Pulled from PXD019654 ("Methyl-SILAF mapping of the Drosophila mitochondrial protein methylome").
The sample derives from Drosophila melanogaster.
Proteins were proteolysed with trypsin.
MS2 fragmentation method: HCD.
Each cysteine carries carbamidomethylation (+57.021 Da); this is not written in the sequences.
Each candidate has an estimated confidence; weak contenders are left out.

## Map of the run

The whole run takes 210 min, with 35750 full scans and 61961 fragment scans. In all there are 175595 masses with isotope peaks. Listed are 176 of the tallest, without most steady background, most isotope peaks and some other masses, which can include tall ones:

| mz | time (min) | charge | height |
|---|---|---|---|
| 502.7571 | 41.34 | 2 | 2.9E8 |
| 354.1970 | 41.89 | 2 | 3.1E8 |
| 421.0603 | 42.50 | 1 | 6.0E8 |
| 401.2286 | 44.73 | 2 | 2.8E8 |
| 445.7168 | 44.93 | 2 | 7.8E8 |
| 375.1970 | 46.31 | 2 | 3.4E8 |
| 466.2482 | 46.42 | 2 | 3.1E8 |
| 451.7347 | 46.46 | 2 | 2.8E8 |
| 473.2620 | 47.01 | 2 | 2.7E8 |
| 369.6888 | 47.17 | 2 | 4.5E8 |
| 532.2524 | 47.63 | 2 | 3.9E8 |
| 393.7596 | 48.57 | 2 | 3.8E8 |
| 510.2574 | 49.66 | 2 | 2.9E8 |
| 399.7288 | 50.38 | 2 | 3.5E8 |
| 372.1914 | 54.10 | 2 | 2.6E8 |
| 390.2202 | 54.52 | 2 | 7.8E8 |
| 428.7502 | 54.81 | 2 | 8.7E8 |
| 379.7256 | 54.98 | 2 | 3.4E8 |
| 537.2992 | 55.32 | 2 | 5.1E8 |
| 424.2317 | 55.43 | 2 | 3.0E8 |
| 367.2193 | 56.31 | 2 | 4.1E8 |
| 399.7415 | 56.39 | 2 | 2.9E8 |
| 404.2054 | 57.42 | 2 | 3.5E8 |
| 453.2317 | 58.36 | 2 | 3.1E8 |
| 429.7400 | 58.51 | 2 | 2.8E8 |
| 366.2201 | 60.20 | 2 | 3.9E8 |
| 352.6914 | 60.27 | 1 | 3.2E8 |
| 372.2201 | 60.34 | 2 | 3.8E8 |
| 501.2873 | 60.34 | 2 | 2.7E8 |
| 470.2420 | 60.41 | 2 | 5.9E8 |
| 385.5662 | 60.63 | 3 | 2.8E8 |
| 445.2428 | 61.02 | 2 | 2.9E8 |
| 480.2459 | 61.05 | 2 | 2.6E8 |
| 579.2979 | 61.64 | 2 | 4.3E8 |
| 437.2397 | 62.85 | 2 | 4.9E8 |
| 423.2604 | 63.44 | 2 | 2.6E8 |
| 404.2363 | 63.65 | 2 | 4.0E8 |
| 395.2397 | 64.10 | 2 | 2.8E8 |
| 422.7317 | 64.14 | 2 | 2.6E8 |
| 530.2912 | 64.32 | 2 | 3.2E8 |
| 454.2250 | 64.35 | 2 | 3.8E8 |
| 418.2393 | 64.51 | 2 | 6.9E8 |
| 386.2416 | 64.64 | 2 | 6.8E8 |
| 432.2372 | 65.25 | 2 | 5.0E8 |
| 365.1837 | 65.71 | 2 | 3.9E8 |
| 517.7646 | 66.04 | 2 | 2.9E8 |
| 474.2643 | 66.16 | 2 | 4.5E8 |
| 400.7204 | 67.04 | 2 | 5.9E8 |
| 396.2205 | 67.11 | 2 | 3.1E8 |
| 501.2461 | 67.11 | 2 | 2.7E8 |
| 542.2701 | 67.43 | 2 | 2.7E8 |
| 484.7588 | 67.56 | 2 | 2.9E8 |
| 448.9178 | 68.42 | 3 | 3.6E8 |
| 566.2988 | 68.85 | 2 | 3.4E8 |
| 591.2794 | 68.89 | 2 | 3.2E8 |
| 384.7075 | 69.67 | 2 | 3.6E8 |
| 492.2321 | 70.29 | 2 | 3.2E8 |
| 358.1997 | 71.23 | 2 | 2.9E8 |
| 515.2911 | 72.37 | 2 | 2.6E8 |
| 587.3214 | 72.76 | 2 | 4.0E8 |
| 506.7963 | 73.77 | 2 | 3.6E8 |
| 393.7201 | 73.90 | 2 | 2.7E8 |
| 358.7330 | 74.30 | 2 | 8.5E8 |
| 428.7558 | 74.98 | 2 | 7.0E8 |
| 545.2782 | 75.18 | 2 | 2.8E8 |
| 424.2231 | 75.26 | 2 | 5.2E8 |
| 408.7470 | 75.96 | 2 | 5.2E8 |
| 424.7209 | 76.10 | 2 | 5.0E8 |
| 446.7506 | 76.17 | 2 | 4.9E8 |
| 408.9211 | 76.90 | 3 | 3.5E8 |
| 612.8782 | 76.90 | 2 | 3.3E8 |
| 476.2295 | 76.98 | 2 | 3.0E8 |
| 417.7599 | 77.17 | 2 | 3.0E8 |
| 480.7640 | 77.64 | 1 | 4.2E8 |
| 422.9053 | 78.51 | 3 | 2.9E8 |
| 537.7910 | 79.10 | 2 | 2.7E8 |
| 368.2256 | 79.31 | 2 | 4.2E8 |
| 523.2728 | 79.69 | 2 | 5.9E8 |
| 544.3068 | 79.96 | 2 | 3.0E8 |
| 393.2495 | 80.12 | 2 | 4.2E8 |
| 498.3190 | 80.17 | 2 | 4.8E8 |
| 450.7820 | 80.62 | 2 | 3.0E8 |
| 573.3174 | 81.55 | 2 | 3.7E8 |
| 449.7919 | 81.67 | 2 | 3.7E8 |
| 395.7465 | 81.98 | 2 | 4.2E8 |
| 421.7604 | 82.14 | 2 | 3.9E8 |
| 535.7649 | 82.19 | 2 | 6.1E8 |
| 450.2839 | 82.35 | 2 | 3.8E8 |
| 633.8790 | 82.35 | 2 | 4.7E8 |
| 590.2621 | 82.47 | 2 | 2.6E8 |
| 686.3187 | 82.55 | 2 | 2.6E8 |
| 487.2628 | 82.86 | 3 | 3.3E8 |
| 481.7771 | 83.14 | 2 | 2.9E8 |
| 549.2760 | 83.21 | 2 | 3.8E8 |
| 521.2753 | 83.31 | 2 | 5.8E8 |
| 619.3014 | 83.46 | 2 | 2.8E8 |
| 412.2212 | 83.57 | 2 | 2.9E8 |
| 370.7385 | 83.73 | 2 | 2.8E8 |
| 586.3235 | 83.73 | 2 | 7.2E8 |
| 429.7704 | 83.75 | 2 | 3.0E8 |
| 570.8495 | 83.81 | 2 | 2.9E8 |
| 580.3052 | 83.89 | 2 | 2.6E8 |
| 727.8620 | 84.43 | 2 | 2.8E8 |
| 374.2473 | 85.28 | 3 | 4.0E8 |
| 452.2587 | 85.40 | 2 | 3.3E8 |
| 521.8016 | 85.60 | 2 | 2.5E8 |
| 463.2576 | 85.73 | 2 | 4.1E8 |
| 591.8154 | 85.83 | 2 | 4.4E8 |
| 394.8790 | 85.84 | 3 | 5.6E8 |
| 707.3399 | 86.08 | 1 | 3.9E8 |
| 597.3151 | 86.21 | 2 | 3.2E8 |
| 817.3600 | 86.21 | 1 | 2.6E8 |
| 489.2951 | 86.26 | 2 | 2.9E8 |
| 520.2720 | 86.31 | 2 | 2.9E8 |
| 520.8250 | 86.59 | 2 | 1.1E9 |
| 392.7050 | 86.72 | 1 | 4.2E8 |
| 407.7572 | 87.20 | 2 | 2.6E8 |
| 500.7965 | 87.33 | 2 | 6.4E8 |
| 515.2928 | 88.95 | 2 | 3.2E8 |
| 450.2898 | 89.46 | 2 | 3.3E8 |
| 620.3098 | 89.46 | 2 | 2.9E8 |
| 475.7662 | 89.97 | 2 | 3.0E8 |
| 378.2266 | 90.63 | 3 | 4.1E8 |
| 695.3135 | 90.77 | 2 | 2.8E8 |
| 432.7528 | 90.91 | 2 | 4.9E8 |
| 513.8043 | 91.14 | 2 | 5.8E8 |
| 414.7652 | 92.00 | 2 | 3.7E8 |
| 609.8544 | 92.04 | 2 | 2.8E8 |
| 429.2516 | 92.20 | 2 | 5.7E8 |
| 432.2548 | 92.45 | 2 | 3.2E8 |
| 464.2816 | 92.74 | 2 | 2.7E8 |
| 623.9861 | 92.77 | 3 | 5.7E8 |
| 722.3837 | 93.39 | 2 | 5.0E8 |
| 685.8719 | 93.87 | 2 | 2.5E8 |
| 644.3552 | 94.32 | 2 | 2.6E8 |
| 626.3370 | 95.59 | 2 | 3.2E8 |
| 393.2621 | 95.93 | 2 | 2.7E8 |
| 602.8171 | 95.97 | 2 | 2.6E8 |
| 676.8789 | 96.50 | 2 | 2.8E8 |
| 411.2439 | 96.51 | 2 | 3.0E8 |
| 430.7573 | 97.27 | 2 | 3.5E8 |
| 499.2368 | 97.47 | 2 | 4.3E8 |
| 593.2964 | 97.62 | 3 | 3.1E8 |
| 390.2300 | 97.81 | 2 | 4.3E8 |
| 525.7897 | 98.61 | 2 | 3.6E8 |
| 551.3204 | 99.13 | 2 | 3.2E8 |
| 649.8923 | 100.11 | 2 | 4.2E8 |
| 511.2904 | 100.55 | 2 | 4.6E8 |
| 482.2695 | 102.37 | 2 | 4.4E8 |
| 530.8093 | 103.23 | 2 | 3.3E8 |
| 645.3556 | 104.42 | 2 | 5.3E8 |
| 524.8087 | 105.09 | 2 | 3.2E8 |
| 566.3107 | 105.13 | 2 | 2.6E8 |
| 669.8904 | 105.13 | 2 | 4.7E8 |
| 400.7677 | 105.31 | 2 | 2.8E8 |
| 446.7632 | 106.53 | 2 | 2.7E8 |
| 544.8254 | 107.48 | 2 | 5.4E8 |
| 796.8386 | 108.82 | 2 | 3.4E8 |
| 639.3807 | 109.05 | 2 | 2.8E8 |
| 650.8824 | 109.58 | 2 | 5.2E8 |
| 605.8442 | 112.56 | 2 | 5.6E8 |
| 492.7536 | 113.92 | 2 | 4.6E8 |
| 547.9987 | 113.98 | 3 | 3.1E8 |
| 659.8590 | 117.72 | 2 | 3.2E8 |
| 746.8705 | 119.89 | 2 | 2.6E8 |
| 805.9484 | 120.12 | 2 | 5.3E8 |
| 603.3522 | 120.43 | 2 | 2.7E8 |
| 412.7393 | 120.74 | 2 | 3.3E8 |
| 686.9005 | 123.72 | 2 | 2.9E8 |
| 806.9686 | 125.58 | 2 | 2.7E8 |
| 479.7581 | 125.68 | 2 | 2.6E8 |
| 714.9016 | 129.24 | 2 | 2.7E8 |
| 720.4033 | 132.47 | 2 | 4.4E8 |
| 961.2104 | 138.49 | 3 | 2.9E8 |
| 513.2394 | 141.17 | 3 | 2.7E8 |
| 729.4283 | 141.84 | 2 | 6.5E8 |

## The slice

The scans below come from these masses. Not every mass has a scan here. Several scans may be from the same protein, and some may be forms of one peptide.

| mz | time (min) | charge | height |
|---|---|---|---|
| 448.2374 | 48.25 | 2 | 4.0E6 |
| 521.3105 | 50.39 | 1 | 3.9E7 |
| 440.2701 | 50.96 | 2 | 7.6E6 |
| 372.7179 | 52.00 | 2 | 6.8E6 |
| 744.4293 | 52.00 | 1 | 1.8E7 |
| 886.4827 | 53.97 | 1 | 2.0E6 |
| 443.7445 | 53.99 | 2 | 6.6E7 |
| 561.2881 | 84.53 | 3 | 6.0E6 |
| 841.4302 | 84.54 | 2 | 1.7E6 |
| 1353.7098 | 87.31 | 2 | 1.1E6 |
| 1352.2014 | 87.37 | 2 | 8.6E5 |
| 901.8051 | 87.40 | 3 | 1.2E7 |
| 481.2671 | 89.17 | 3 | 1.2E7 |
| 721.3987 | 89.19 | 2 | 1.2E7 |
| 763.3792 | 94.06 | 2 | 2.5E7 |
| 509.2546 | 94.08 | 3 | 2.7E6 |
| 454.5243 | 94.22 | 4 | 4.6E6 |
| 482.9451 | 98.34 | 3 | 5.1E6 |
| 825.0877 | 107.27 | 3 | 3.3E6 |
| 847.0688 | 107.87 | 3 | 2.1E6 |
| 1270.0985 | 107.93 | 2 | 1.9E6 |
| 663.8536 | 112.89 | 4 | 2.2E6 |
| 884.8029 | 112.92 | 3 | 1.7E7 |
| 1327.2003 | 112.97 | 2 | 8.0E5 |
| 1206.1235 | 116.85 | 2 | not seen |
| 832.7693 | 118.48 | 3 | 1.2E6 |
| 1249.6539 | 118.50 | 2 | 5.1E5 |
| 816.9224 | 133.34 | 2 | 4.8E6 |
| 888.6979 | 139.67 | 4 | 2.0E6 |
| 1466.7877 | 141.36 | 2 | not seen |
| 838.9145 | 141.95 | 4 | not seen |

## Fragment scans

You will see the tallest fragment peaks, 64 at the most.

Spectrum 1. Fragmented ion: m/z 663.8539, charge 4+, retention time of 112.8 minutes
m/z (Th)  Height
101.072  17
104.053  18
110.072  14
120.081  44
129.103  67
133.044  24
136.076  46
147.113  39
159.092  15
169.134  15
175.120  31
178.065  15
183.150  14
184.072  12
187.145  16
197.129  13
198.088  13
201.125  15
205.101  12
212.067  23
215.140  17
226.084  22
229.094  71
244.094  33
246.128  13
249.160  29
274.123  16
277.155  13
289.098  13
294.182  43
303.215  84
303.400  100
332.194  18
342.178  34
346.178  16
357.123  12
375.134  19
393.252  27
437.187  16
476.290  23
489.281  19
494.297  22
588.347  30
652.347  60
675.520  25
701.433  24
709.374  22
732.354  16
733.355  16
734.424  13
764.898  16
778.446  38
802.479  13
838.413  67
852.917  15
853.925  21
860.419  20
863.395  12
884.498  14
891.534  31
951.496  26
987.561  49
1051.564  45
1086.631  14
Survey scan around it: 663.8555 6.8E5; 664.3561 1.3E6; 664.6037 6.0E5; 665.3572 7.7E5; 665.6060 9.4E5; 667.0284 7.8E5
Suggested sequence: NNLPPVVTLCQGGTDVGQTLVADKR
P(correct): 0.99
Source protein: aldehyde dehydrogenase (NAD(+)) (Aldh7A1, Q8SXQ1)
Explained peaks: 101.072 -> imm(Q), 133.044 -> imm(C(cam)), 175.120 -> y1, 212.067 -> b2-NH3, 229.094 -> b2, 294.182 -> internal-PPV, 303.215 -> y2, 342.178 -> b3, 393.252 -> internal-PPVV, 489.281 -> y4, 494.297 -> internal-PPVVT, 588.347 -> y5, 701.433 -> y6, 734.424 -> b7, 802.479 -> y7, 852.917 -> y16++, 987.561 -> y9, 1086.631 -> y10

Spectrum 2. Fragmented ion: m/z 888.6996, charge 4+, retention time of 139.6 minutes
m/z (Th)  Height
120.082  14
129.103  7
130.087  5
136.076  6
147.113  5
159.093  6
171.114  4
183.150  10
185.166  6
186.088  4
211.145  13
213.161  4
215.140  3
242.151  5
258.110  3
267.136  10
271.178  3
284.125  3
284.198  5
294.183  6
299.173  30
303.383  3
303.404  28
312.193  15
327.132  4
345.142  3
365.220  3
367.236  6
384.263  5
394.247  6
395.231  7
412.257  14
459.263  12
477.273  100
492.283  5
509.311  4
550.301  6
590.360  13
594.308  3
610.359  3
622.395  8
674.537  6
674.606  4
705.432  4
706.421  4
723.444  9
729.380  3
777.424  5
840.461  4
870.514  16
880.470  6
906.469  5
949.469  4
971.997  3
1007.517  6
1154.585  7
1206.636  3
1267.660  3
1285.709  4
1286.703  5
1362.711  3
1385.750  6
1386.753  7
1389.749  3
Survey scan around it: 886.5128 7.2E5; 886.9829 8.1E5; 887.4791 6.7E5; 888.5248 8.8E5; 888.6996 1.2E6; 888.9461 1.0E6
Suggested sequence: AKNVDQAIEWNNEVEQGLSSAIFTENIGQAFK via the M+1 peak
P(correct): 0.80
Source protein: aldehyde dehydrogenase (NAD(+)) (Aldh7A1, Q8SXQ1), if the peptide is right
Explained peaks: 120.082 -> imm(F), 129.103 -> y1-H2O, 130.087 -> y1-NH3, 147.113 -> y1, 159.093 -> imm(W), 267.136 -> y5-NH3++, 294.183 -> y2, 365.220 -> y3, 550.301 -> y5, 777.424 -> y7, 840.461 -> b8, 906.469 -> y8, 1007.517 -> y9, 1154.585 -> y10, 1267.660 -> y11

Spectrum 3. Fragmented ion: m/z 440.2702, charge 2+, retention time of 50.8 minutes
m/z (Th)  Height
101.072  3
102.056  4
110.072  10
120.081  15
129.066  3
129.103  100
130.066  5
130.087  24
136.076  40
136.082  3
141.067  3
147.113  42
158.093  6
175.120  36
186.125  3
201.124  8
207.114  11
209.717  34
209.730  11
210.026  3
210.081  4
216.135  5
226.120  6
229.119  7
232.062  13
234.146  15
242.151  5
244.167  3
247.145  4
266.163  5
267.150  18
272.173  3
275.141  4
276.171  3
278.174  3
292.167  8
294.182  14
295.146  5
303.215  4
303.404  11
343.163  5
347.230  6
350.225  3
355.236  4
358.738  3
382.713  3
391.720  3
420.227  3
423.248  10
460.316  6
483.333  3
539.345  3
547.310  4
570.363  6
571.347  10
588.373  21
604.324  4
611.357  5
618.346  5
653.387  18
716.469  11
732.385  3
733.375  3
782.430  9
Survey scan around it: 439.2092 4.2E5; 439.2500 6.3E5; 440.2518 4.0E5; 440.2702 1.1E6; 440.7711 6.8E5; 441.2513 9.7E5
Suggested sequence: YKQLISK
P(correct): 0.99
Source protein: aldehyde dehydrogenase (NAD(+)) (Aldh7A1, Q8SXQ1)
Explained peaks: 101.072 -> imm(Q), 129.103 -> y1-H2O, 130.087 -> y1-NH3, 136.076 -> imm(Y), 147.113 -> y1, 216.135 -> y2-H2O, 234.146 -> y2, 275.141 -> b2-NH3, 292.167 -> b2, 347.230 -> y3, 350.225 -> y6-NH3++, 355.236 -> internal-QLI, 358.738 -> y6++, 420.227 -> b3, 460.316 -> y4, 483.333 -> internal-KQLI, 570.363 -> y5-H2O, 571.347 -> y5-NH3, 588.373 -> y5, 716.469 -> y6

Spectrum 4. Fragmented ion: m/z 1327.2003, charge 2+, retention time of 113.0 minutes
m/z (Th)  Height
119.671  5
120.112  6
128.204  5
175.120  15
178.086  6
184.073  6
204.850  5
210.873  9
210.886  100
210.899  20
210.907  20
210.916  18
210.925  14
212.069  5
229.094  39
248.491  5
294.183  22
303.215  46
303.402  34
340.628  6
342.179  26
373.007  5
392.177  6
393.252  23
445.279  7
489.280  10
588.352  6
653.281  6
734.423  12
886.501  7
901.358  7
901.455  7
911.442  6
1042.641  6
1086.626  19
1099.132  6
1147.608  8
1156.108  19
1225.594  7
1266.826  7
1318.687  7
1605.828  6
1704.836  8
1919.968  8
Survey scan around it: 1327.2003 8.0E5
Suggested sequence: NNLPPVVTLCQGGTDVGQTLVADKR via the M+1 peak
P(correct): 0.90
Source protein: aldehyde dehydrogenase (NAD(+)) (Aldh7A1, Q8SXQ1)
Explained peaks: 175.120 -> y1, 212.069 -> b2-NH3, 229.094 -> b2, 294.183 -> internal-PPV, 303.215 -> y2, 342.179 -> b3, 393.252 -> internal-PPVV, 489.280 -> y4, 588.352 -> y5, 734.423 -> b7, 1086.626 -> y10, 1147.608 -> y22-NH3++, 1156.108 -> y22++, 1704.836 -> y16

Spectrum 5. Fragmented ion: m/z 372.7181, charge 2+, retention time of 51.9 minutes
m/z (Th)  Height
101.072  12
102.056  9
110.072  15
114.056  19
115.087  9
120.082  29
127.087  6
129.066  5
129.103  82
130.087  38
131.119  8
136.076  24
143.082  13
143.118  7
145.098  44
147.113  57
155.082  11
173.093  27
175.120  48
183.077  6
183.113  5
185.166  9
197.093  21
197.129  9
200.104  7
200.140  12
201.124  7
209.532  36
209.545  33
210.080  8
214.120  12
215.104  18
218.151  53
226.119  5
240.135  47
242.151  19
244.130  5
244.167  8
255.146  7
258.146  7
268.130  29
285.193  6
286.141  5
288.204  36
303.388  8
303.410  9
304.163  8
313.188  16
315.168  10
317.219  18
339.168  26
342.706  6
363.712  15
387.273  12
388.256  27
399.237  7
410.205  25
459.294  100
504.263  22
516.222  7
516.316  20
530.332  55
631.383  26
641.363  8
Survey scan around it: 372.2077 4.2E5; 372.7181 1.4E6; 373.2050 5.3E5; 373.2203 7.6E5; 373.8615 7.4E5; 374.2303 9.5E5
Suggested sequence: [Acetyl]-ATAAAVAK
P(correct): 0.99
Source protein: GM17572p (CG33714-RA, C4IXV9)
Explained peaks: 114.056 -> b1, 115.087 -> internal-AA-CO, 129.103 -> y1-H2O, 130.087 -> y1-NH3, 143.082 -> internal-AA, 145.098 -> internal-TA-CO, 147.113 -> y1, 155.082 -> internal-TA-H2O, 173.093 -> internal-TA, 197.093 -> b2-H2O, 200.140 -> y2-H2O, 201.124 -> y2-NH3, 214.120 -> internal-AAA, 215.104 -> b2, 218.151 -> y2, 226.119 -> internal-TAA-H2O, 242.151 -> internal-AAV, 244.130 -> internal-TAA, 258.146 -> a3, 268.130 -> b3-H2O, 286.141 -> b3, 313.188 -> internal-AAAV, 315.168 -> internal-TAAA, 317.219 -> y3, 339.168 -> b4-H2O, 363.712 -> p-H2O++, 388.256 -> y4, 410.205 -> b5-H2O, 459.294 -> y5, 530.332 -> y6, 631.383 -> y7

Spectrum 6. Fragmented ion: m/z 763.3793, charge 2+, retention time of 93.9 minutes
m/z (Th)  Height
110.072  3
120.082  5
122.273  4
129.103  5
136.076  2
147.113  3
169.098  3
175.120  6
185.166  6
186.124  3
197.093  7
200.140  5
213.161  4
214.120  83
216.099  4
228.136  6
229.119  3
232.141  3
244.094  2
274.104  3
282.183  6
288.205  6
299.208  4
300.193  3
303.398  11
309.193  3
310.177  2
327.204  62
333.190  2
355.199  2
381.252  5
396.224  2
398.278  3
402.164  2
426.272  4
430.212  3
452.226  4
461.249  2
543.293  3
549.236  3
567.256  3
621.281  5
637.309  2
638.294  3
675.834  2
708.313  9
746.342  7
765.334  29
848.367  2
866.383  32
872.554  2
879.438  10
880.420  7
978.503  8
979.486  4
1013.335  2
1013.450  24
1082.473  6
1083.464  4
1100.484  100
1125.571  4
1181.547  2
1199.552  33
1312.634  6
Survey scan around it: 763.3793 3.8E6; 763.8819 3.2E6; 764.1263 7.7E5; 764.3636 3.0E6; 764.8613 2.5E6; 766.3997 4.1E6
Suggested sequence: VNLVSFTGSCQTGR
P(correct): 0.99
Source protein: aldehyde dehydrogenase (NAD(+)) (Aldh7A1, Q8SXQ1)
Explained peaks: 120.082 -> imm(F), 175.120 -> y1, 185.166 -> internal-LV-CO, 186.124 -> a2, 197.093 -> b2-NH3, 200.140 -> internal-NL-CO, 213.161 -> internal-LV, 214.120 -> b2, 228.136 -> internal-NL, 232.141 -> y2, 282.183 -> internal-LVS-H2O, 299.208 -> a3, 300.193 -> internal-LVS, 309.193 -> b3-H2O, 310.177 -> b3-NH3, 327.204 -> b3, 333.190 -> y3, 398.278 -> a4, 426.272 -> b4, 461.249 -> y4, 621.281 -> y5, 708.313 -> y6, 765.334 -> y7, 848.367 -> y8-H2O, 866.383 -> y8, 1013.450 -> y9, 1082.473 -> y10-H2O, 1083.464 -> y10-NH3, 1100.484 -> y10, 1181.547 -> y11-H2O, 1199.552 -> y11, 1312.634 -> y12
Likely also present: TGDQFVLEANGYGR (2+, m/z 763.87): 274.104 -> b3, 402.164 -> b4, 452.226 -> y4, 549.236 -> b5, 637.309 -> y6, 879.438 -> y8, 978.503 -> y9, 1125.571 -> y10

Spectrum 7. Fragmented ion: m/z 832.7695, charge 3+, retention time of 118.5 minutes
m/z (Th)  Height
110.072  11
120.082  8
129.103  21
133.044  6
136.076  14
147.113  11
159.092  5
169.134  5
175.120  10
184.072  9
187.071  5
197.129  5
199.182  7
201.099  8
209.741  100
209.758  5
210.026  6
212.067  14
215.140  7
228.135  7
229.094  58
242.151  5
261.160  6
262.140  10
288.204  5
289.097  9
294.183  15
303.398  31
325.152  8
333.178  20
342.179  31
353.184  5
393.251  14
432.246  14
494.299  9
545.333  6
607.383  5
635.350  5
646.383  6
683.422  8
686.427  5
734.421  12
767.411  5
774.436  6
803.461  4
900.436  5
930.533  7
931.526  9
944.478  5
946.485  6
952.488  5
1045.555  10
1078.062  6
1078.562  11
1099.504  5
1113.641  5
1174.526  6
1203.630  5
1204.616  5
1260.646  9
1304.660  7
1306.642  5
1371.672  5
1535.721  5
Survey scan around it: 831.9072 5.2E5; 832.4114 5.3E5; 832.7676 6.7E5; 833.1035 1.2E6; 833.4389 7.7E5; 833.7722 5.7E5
Against scan 1, this peptide measures about 156.10 Da lighter. Recurring here: that scan's b2, b3 and b7. Shifted by that mass: that scan's y2 to 147.113 (y1 here), y4 to 333.178 (y3 here), y5 to 432.246 (y4 here), y6 to 545.333 (y5 here), y7 to 646.383 (y6 here).
Suggested sequence: NNLPPVVTLCQGGTDVGQTLVADK
P(correct): 0.99
Source protein: aldehyde dehydrogenase (NAD(+)) (Aldh7A1, Q8SXQ1)
Explained peaks: 129.103 -> y1-H2O, 133.044 -> imm(C(cam)), 147.113 -> y1, 201.099 -> a2, 212.067 -> b2-NH3, 229.094 -> b2, 262.140 -> y2, 294.183 -> internal-PPV, 325.152 -> b3-NH3, 333.178 -> y3, 342.179 -> b3, 393.251 -> internal-PPVV, 432.246 -> y4, 494.299 -> internal-PPVVT, 545.333 -> y5, 607.383 -> internal-PPVVTL, 635.350 -> b6, 646.383 -> y6, 734.421 -> b7, 774.436 -> y7, 930.533 -> y9, 931.526 -> b9-NH3, 1045.555 -> y10, 1078.062 -> y21++, 1078.562 -> y21++ iso1, 1203.630 -> y12, 1260.646 -> y13, 1371.672 -> y14-NH3

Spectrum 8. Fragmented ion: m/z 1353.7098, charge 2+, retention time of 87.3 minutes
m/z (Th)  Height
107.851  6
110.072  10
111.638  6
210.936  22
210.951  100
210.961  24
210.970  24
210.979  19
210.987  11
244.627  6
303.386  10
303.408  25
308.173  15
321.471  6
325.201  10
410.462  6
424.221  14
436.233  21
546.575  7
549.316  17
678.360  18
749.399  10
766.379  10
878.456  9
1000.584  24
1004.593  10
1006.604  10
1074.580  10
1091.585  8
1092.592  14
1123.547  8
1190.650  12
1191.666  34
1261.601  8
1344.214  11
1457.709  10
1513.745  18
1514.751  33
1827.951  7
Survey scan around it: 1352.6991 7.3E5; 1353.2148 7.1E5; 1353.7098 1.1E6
Suggested sequence: IGHQLEAQTLVGPVHTQQNVENYK via the M+3 peak
P(correct): 0.85
Source protein: aldehyde dehydrogenase (NAD(+)) (Aldh7A1, Q8SXQ1)
Explained peaks: 110.072 -> imm(H), 308.173 -> b3, 424.221 -> y3, 436.233 -> b4, 549.316 -> b5, 678.360 -> b6, 749.399 -> b7, 766.379 -> y6, 1091.585 -> b10, 1092.592 -> b10 iso1, 1123.547 -> y9, 1190.650 -> b11, 1513.745 -> y13, 1514.751 -> y13 iso1

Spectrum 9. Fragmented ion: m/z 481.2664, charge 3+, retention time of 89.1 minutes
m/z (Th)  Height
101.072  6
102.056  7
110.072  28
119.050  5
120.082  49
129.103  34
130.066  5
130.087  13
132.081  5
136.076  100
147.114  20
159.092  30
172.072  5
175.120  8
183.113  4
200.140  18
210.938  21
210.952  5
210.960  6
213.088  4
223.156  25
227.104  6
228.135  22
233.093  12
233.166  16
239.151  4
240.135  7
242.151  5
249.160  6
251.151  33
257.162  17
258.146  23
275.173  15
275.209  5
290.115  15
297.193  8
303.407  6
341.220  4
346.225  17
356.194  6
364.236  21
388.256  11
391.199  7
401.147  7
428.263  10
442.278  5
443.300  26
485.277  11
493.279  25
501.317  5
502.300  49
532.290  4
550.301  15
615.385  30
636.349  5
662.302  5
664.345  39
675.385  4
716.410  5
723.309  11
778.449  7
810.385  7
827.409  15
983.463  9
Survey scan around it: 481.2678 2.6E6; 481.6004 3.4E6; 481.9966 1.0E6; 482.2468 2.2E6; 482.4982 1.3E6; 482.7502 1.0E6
Suggested sequence: HILEGNYLNIQK
P(correct): 0.99
Source protein: GM17572p (CG33714-RA, C4IXV9)
Explained peaks: 101.072 -> imm(Q), 102.056 -> imm(E), 110.072 -> imm(H), 129.103 -> y1-H2O, 130.087 -> y1-NH3, 136.076 -> imm(Y), 147.114 -> y1, 172.072 -> internal-GN, 200.140 -> internal-LN-CO, 223.156 -> a2, 228.135 -> internal-LN, 242.151 -> internal-IQ, 251.151 -> b2, 257.162 -> y2-H2O, 258.146 -> y2-NH3, 275.173 -> y2, 341.220 -> internal-LNI, 346.225 -> b3-H2O, 356.194 -> internal-NIQ, 364.236 -> b3, 388.256 -> y3, 391.199 -> internal-NYL, 485.277 -> y4-NH3, 493.279 -> b4, 502.300 -> y4, 532.290 -> b5-H2O, 550.301 -> b5, 615.385 -> y5, 636.349 -> a6, 664.345 -> b6, 778.449 -> y6, 810.385 -> b7-NH3, 827.409 -> b7

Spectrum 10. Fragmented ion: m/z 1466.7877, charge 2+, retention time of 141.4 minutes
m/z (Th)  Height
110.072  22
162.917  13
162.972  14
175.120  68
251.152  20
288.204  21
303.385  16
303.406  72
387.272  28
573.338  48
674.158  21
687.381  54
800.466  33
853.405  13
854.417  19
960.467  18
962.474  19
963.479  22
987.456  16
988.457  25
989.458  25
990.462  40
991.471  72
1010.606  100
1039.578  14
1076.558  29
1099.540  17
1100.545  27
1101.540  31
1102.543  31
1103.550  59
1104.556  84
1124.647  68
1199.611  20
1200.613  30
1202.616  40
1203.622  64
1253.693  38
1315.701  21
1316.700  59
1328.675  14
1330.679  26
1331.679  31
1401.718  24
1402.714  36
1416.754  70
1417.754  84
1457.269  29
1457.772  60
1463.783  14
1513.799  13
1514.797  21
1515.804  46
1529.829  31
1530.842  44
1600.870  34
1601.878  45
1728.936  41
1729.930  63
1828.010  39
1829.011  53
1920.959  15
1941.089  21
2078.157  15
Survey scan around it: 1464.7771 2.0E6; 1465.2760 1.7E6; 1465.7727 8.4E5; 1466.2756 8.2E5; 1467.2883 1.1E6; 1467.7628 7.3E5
Suggested sequence: LGEDLLKMFLQEIATDM[Oxidation]LVEVHGRR via the M+3 peak
P(correct): 0.55
Source protein: GH15728p (Dmel\CG13917, Q9W0D3), if the peptide is right
Explained peaks: 110.072 -> imm(H), 175.120 -> y1, 1315.701 -> y22++, 1328.675 -> y11, 1417.754 -> b12, 1513.799 -> b13-NH3, 1514.797 -> b13-NH3 iso1, 1515.804 -> b13-NH3 iso2, 1530.842 -> b13, 1601.878 -> b14

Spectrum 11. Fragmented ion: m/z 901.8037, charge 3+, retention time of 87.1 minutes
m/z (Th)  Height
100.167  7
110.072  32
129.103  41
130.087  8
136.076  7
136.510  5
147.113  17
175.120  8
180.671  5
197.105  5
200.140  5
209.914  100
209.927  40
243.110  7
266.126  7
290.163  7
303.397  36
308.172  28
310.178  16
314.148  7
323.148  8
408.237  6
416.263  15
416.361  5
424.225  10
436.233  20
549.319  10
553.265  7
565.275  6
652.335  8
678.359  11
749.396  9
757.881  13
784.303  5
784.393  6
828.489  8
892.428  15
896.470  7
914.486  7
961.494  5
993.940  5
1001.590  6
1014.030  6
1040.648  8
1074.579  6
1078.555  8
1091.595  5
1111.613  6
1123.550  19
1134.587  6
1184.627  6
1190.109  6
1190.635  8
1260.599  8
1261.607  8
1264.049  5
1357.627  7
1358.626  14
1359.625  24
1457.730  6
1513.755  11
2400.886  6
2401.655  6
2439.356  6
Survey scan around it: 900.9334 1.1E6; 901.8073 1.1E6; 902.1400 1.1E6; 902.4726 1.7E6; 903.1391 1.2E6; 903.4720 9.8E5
Suggested sequence: IGHQLEAQTLVGPVHTQQNVENYK
P(correct): 0.99
Source protein: aldehyde dehydrogenase (NAD(+)) (Aldh7A1, Q8SXQ1)
Explained peaks: 110.072 -> imm(H), 129.103 -> y1-H2O, 130.087 -> y1-NH3, 136.076 -> imm(Y), 147.113 -> y1, 290.163 -> b3-H2O, 308.172 -> b3, 310.178 -> y2, 323.148 -> internal-GHQ, 408.237 -> a4, 424.225 -> y3, 436.233 -> b4, 549.319 -> b5, 553.265 -> y4, 652.335 -> y5, 678.359 -> b6, 749.396 -> b7, 896.470 -> b17-H2O++, 961.494 -> b9-NH3, 1074.579 -> b10-NH3, 1091.595 -> b10, 1123.550 -> y9, 1134.587 -> y20++, 1190.109 -> y21-NH3++, 1260.599 -> y10, 1261.607 -> y10 iso1, 1513.755 -> y13

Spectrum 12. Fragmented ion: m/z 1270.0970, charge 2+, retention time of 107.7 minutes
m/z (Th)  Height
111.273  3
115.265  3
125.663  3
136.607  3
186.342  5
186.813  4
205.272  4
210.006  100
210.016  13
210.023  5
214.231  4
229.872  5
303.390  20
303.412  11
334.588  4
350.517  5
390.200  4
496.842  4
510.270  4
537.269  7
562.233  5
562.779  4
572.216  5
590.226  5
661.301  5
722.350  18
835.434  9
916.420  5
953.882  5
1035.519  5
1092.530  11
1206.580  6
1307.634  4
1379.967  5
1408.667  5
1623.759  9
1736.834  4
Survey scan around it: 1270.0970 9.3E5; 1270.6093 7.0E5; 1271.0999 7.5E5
Suggested sequence: GSDCGIVNINTTTNGAEIGGAFGGEK
P(correct): 0.90
Source protein: aldehyde dehydrogenase (NAD(+)) (Aldh7A1, Q8SXQ1)
Explained peaks: 390.200 -> y4, 537.269 -> y5, 562.233 -> a6, 572.216 -> b6-H2O, 590.226 -> b6, 722.350 -> y8, 835.434 -> y9, 916.420 -> b9, 1035.519 -> y11, 1092.530 -> y12, 1206.580 -> y13, 1307.634 -> y14, 1408.667 -> y15, 1623.759 -> y17, 1736.834 -> y18

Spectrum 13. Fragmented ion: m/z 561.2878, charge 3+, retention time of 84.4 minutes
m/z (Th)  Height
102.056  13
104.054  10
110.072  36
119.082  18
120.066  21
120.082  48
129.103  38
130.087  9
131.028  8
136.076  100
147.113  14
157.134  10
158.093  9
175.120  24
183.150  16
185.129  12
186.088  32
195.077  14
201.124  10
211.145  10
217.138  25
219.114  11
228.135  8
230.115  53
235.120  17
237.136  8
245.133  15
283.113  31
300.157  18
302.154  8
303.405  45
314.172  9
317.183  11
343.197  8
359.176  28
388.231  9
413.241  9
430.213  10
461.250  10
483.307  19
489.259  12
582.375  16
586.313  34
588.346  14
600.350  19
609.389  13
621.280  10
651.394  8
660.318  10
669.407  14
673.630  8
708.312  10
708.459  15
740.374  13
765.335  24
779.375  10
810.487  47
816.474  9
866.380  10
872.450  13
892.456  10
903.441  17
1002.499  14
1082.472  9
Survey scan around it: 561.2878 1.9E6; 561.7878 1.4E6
Relative to scan 6, the neutral mass is about 156.10 Da heavier. Recurring here: that scan's y1, y4, y5, y6, y7 and y8. Moved by the same mass: scan 6's b3 to 483.307 (b4 here), b4 to 582.375 (b5 here).
Suggested sequence: RVNLVSFTGSCQTGR
P(correct): 0.99
Source protein: aldehyde dehydrogenase (NAD(+)) (Aldh7A1, Q8SXQ1)
Explained peaks: 120.082 -> imm(F), 158.093 -> y1-NH3, 175.120 -> y1, 461.250 -> y4, 483.307 -> b4, 582.375 -> b5, 621.280 -> y5, 651.394 -> b6-H2O, 669.407 -> b6, 708.312 -> y6, 765.335 -> y7, 816.474 -> b7, 866.380 -> y8, 1082.472 -> y10-H2O

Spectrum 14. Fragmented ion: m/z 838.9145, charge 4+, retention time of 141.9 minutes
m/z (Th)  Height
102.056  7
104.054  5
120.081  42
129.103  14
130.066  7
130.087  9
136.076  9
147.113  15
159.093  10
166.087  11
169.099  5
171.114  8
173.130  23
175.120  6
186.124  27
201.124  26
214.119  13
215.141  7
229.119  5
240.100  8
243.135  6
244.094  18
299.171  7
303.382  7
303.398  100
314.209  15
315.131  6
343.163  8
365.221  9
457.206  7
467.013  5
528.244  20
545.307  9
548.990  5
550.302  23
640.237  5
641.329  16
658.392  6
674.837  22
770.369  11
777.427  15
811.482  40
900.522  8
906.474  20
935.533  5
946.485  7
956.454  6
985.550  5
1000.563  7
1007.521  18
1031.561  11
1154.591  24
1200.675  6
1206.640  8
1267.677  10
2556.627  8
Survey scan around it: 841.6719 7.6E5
Suggested sequence: NVDQAIEWNNEVEQGLSSAIFTENIGQAFK via the M+1 peak
P(correct): 0.85
Source protein: aldehyde dehydrogenase (NAD(+)) (Aldh7A1, Q8SXQ1)
Explained peaks: 102.056 -> imm(E), 120.081 -> imm(F), 129.103 -> y1-H2O, 130.087 -> y1-NH3, 147.113 -> y1, 159.093 -> imm(W), 186.124 -> a2, 214.119 -> b2, 299.171 -> internal-QGL, 315.131 -> internal-DQA, 343.163 -> internal-VDQ, 365.221 -> y3, 457.206 -> b4, 528.244 -> b5, 550.302 -> y5, 641.329 -> b6, 770.369 -> b7, 777.427 -> y7, 906.474 -> y8, 956.454 -> b8, 1007.521 -> y9, 1154.591 -> y10, 1267.677 -> y11

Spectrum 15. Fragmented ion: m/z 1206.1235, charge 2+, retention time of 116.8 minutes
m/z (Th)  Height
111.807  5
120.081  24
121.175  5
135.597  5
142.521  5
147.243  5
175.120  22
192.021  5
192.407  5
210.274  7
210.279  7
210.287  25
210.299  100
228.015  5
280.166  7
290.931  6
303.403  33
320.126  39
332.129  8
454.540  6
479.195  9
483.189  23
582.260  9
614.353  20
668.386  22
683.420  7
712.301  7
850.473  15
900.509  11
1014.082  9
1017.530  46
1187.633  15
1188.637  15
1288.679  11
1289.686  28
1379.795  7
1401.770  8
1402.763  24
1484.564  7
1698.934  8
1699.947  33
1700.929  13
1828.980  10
Suggested sequence: DGFYVEPTVITGLPHDASVVHR via the M+2 peak
P(correct): 0.90
Source protein: aldehyde dehydrogenase (NAD(+)) (Aldh7A1, Q8SXQ1)
Explained peaks: 120.081 -> imm(F), 175.120 -> y1, 320.126 -> b3, 483.189 -> b4, 582.260 -> b5, 668.386 -> y6, 1017.530 -> y9, 1187.633 -> y11, 1188.637 -> y11 iso1, 1288.679 -> y12, 1289.686 -> y12 iso1, 1401.770 -> y13, 1402.763 -> y13 iso1, 1698.934 -> y16, 1699.947 -> y16 iso1

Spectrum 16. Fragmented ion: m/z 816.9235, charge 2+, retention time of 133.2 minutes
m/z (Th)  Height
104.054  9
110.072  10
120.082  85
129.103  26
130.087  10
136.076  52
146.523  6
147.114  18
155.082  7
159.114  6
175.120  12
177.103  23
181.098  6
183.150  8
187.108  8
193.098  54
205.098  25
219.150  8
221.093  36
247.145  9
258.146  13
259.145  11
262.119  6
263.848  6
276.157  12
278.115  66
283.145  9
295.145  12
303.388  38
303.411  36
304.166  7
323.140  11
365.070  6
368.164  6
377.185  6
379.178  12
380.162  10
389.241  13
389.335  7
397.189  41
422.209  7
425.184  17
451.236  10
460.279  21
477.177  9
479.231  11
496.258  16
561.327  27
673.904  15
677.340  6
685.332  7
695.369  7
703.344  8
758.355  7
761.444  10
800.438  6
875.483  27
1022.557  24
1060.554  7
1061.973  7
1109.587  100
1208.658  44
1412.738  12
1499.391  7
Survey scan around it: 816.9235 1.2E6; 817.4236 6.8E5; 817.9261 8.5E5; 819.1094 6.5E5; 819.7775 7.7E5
Suggested sequence: GYGFVSFNSLTALEK
P(correct): 0.99
Source protein: GM17572p (CG33714-RA, C4IXV9)
Explained peaks: 120.082 -> imm(F), 129.103 -> y1-H2O, 130.087 -> y1-NH3, 136.076 -> imm(Y), 147.114 -> y1, 159.114 -> internal-VS-CO, 177.103 -> internal-GF-CO, 187.108 -> internal-VS, 193.098 -> a2, 205.098 -> internal-GF, 219.150 -> internal-FV-CO, 221.093 -> b2, 247.145 -> internal-FV, 258.146 -> y2-H2O, 262.119 -> internal-FN, 276.157 -> y2, 278.115 -> b3, 304.166 -> internal-GFV, 368.164 -> internal-YGF, 389.241 -> y3, 397.189 -> a4, 425.184 -> b4, 460.279 -> y4, 561.327 -> y5, 758.355 -> b7, 761.444 -> y7, 875.483 -> y8, 1022.557 -> y9, 1109.587 -> y10, 1208.658 -> y11, 1412.738 -> y13

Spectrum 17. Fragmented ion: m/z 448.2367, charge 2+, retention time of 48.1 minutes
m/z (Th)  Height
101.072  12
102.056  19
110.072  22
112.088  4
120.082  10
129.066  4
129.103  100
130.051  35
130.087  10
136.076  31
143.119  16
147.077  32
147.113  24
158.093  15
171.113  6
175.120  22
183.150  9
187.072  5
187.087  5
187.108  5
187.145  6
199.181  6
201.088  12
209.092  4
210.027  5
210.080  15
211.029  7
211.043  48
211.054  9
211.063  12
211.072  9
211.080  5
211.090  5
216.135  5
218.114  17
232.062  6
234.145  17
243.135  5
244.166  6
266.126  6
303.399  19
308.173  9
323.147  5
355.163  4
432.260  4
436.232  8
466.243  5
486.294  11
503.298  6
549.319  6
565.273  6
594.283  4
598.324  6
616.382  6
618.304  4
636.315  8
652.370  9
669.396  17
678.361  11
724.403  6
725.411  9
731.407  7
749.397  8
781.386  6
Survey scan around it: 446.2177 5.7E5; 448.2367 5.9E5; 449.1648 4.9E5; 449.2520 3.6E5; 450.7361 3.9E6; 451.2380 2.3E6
Compared with scan 11, this peptide measures about 1807.93 Da lighter. Shared peaks include that scan's b3, b4, b5, b6 and b7.
Suggested sequence: IGHQLEAQ
P(correct): 0.99
Source protein: aldehyde dehydrogenase (NAD(+)) (Aldh7A1, Q8SXQ1)
Explained peaks: 101.072 -> imm(Q), 102.056 -> imm(E), 110.072 -> imm(H), 129.066 -> y1-H2O, 130.051 -> y1-NH3, 143.119 -> a2, 147.077 -> y1, 171.113 -> b2, 201.088 -> y2-NH3, 218.114 -> y2, 308.173 -> b3, 323.147 -> internal-GHQ, 436.232 -> b4, 549.319 -> b5, 678.361 -> b6, 749.397 -> b7

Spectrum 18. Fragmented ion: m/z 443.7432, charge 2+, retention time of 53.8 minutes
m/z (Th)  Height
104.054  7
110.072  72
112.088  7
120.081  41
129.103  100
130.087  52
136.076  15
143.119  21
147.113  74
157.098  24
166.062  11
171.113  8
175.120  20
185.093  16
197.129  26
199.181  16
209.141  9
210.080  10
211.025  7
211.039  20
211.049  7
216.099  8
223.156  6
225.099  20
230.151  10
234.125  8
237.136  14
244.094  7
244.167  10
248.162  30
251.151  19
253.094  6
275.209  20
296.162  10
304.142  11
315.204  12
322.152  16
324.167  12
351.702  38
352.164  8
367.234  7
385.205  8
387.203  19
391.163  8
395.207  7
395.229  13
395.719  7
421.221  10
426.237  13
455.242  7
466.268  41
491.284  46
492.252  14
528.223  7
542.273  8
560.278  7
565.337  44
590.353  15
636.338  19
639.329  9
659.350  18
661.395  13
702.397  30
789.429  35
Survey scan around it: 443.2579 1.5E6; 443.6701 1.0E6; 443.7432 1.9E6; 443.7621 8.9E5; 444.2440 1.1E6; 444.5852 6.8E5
Suggested sequence: LHDQFVK
P(correct): 0.95
Source protein: aldehyde dehydrogenase (NAD(+)) (Aldh7A1, Q8SXQ1)
Explained peaks: 110.072 -> imm(H), 120.081 -> imm(F), 129.103 -> y1-H2O, 130.087 -> y1-NH3, 147.113 -> y1, 223.156 -> a2, 251.151 -> b2, 387.203 -> y6++, 391.163 -> internal-DQF, 528.223 -> internal-HDQF, 636.338 -> y5

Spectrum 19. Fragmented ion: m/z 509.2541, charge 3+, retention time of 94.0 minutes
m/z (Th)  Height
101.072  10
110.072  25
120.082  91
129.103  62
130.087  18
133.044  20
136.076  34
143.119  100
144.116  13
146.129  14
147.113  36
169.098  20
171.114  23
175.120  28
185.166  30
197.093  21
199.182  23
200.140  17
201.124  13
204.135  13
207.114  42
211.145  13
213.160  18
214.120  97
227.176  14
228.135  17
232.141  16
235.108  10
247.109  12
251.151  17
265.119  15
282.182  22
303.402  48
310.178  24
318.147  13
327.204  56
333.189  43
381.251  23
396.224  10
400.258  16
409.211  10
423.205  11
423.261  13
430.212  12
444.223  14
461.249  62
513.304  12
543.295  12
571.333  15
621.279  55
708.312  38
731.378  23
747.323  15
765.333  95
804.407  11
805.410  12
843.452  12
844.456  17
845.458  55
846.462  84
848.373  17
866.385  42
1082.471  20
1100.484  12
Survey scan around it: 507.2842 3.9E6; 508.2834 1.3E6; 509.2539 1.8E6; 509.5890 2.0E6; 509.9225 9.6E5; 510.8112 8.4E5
Same neutral mass as scan 6, in a different charge state and at about the same time. Shared peaks include scan 6's y2, y3, y4, y5, y6, y7, y8 and y10.
Suggested sequence: VNLVSFTGSCQTGR
P(correct): 0.99
Source protein: aldehyde dehydrogenase (NAD(+)) (Aldh7A1, Q8SXQ1)
Explained peaks: 101.072 -> imm(Q), 120.082 -> imm(F), 133.044 -> imm(C(cam)), 175.120 -> y1, 185.166 -> internal-LV-CO, 197.093 -> b2-NH3, 200.140 -> internal-NL-CO, 207.114 -> internal-SF-CO, 213.160 -> internal-LV, 214.120 -> b2, 228.135 -> internal-NL, 232.141 -> y2, 235.108 -> internal-SF, 310.178 -> b3-NH3, 327.204 -> b3, 333.189 -> y3, 444.223 -> y4-NH3, 461.249 -> y4, 513.304 -> b5, 621.279 -> y5, 708.312 -> y6, 747.323 -> y7-H2O, 765.333 -> y7, 848.373 -> y8-H2O, 866.385 -> y8, 1082.471 -> y10-H2O, 1100.484 -> y10

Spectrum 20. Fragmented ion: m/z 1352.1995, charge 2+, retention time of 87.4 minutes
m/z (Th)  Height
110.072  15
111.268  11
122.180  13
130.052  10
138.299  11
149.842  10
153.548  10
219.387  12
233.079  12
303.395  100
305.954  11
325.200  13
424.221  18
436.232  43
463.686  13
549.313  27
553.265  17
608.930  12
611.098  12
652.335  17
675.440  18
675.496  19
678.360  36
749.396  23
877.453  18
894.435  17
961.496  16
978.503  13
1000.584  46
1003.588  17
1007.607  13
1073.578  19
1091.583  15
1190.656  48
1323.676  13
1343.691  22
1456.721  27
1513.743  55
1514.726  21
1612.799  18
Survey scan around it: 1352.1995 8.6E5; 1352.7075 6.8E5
Same neutral mass as scan 11, at another charge and at about the same time. The peaks in common include scan 11's b5, b6, b7, b10, y3, y4, y5 and y13.
Suggested sequence: IGHQLEAQTLVGPVHTQQNVENYK
P(correct): 0.99
Source protein: aldehyde dehydrogenase (NAD(+)) (Aldh7A1, Q8SXQ1)
Explained peaks: 110.072 -> imm(H), 424.221 -> y3, 436.232 -> b4, 549.313 -> b5, 553.265 -> y4, 652.335 -> y5, 678.360 -> b6, 749.396 -> b7, 877.453 -> b8, 894.435 -> y7, 978.503 -> b9, 1073.578 -> b10-H2O, 1091.583 -> b10, 1190.656 -> b11, 1343.691 -> p-NH3++, 1456.721 -> y12, 1513.743 -> y13, 1612.799 -> y14

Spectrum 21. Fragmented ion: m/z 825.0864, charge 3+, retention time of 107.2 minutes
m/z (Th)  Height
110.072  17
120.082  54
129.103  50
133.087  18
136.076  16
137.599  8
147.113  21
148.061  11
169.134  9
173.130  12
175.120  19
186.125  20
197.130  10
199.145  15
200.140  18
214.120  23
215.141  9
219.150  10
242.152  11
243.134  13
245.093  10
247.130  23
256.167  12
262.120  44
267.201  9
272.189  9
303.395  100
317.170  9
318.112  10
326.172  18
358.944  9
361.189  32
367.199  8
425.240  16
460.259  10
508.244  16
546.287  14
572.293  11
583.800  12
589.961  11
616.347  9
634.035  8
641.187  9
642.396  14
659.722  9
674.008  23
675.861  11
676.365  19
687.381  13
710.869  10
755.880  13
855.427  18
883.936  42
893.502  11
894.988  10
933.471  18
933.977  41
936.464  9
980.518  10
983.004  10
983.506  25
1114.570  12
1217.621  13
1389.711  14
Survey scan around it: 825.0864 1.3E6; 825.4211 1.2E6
Suggested sequence: RATITVNHSGELACAQGVVFNVE via the M+1 peak
P(correct): 0.99
Source protein: aldehyde dehydrogenase (NAD(+)) (Aldh7A1, Q8SXQ1)
Explained peaks: 110.072 -> imm(H), 120.082 -> imm(F), 148.061 -> y1, 247.130 -> y2, 256.167 -> internal-GVV, 361.189 -> internal-VFN, 460.259 -> internal-VVFN, 508.244 -> y4, 583.800 -> b11++, 642.396 -> b6, 675.861 -> b13++, 676.365 -> b13++ iso1, 755.880 -> b14++, 855.427 -> b16++, 883.936 -> b17++, 893.502 -> b8, 933.471 -> b18++, 933.977 -> b18++ iso1, 983.004 -> b19++, 983.506 -> b19++ iso1

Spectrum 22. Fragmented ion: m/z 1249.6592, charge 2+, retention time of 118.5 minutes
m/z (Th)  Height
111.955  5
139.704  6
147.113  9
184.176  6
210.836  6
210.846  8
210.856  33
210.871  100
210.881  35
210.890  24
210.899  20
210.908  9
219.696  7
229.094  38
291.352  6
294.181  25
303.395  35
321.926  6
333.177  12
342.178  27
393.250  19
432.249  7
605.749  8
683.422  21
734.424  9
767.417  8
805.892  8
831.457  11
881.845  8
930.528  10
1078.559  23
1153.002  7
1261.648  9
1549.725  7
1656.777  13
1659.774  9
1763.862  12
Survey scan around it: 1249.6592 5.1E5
Suggested sequence: NNLPPVVTLCQ[Deamidated]GGTDVGQTLVADK via the M+1 peak
P(correct): 0.75
Could also be: NNLPPVVTLCQGGTDVGQTLVADK via the M+2 peak (0.15)
A deamidated peptide is hard to tell from a heavier isotope of the unmodified one.
Source protein: aldehyde dehydrogenase (NAD(+)) (Aldh7A1, Q8SXQ1)
Explained peaks for the first candidate: 147.113 -> y1, 229.094 -> b2, 294.181 -> internal-PPV, 333.177 -> y3, 342.178 -> b3, 393.250 -> internal-PPVV, 432.249 -> y4, 734.424 -> b7, 831.457 -> y8, 930.528 -> y9, 1078.559 -> y21++, 1549.725 -> y15, 1763.862 -> y17

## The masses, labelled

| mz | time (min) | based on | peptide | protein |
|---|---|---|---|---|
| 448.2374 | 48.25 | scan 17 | IGHQLEAQ | Aldh7A1 |
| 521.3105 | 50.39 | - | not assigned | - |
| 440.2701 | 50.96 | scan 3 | YKQLISK | Aldh7A1 |
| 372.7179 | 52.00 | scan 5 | [Acetyl]-ATAAAVAK | GM17572p (C4IXV9) |
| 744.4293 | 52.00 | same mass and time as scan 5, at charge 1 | [Acetyl]-ATAAAVAK | GM17572p (C4IXV9) |
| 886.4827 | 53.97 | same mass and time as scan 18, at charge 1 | LHDQFVK | Aldh7A1 |
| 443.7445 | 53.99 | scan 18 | LHDQFVK | Aldh7A1 |
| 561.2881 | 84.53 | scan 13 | RVNLVSFTGSCQTGR | Aldh7A1 |
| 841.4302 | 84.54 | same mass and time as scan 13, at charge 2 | RVNLVSFTGSCQTGR | Aldh7A1 |
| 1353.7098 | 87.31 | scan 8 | IGHQLEAQTLVGPVHTQQNVENYK via the M+3 peak | Aldh7A1 |
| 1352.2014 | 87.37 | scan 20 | IGHQLEAQTLVGPVHTQQNVENYK | Aldh7A1 |
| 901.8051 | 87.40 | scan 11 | IGHQLEAQTLVGPVHTQQNVENYK | Aldh7A1 |
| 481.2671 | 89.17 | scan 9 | HILEGNYLNIQK | GM17572p (C4IXV9) |
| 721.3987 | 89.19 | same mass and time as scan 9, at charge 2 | HILEGNYLNIQK | GM17572p (C4IXV9) |
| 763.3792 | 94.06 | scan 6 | VNLVSFTGSCQTGR | Aldh7A1 |
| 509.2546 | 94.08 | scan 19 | VNLVSFTGSCQTGR | Aldh7A1 |
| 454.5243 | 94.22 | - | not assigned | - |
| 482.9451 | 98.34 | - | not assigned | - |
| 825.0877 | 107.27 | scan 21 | RATITVNHSGELACAQGVVFNVE via the M+1 peak | Aldh7A1 |
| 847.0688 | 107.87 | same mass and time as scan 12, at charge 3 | GSDCGIVNINTTTNGAEIGGAFGGEK | Aldh7A1 |
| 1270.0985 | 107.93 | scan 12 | GSDCGIVNINTTTNGAEIGGAFGGEK | Aldh7A1 |
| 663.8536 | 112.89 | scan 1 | NNLPPVVTLCQGGTDVGQTLVADKR | Aldh7A1 |
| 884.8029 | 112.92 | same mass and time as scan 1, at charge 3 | NNLPPVVTLCQGGTDVGQTLVADKR | Aldh7A1 |
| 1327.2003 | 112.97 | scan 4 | NNLPPVVTLCQGGTDVGQTLVADKR via the M+1 peak | Aldh7A1 |
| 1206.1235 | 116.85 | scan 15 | DGFYVEPTVITGLPHDASVVHR via the M+2 peak | Aldh7A1 |
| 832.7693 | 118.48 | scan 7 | NNLPPVVTLCQGGTDVGQTLVADK | Aldh7A1 |
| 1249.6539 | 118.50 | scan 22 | NNLPPVVTLCQ[Deamidated]GGTDVGQTLVADK via the M+1 peak (uncertain) | Aldh7A1 |
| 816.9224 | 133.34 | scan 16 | GYGFVSFNSLTALEK | GM17572p (C4IXV9) |
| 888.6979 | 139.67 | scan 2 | AKNVDQAIEWNNEVEQGLSSAIFTENIGQAFK via the M+1 peak (uncertain) | Aldh7A1, if the peptide is right |
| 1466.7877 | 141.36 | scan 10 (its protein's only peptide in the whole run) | LGEDLLKMFLQEIATDM[Oxidation]LVEVHGRR via the M+3 peak (uncertain) | GH15728p (Q9W0D3), if the peptide is right (rests on one peptide) |
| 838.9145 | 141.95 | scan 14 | NVDQAIEWNNEVEQGLSSAIFTENIGQAFK via the M+1 peak | Aldh7A1 |

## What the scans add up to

- Scans 1, 3, 4, 6, 7, 8, 11, 12, 13, 14, 15, 17, 18, 19, 20, 21 and 22: 12 peptides of aldehyde dehydrogenase (NAD(+)) (Aldh7A1, Q8SXQ1). These scans cover residues 239-277, 339-345, 351-381, 404-425, 439-468, 474-499 and 518-540 of its 540 residues. Scan 2 may belong here too.
- Scans 5, 9 and 16: 3 peptides of GM17572p (CG33714-RA, C4IXV9). These scans cover residues 32-39, 87-101 and 108-119 of its 120 residues.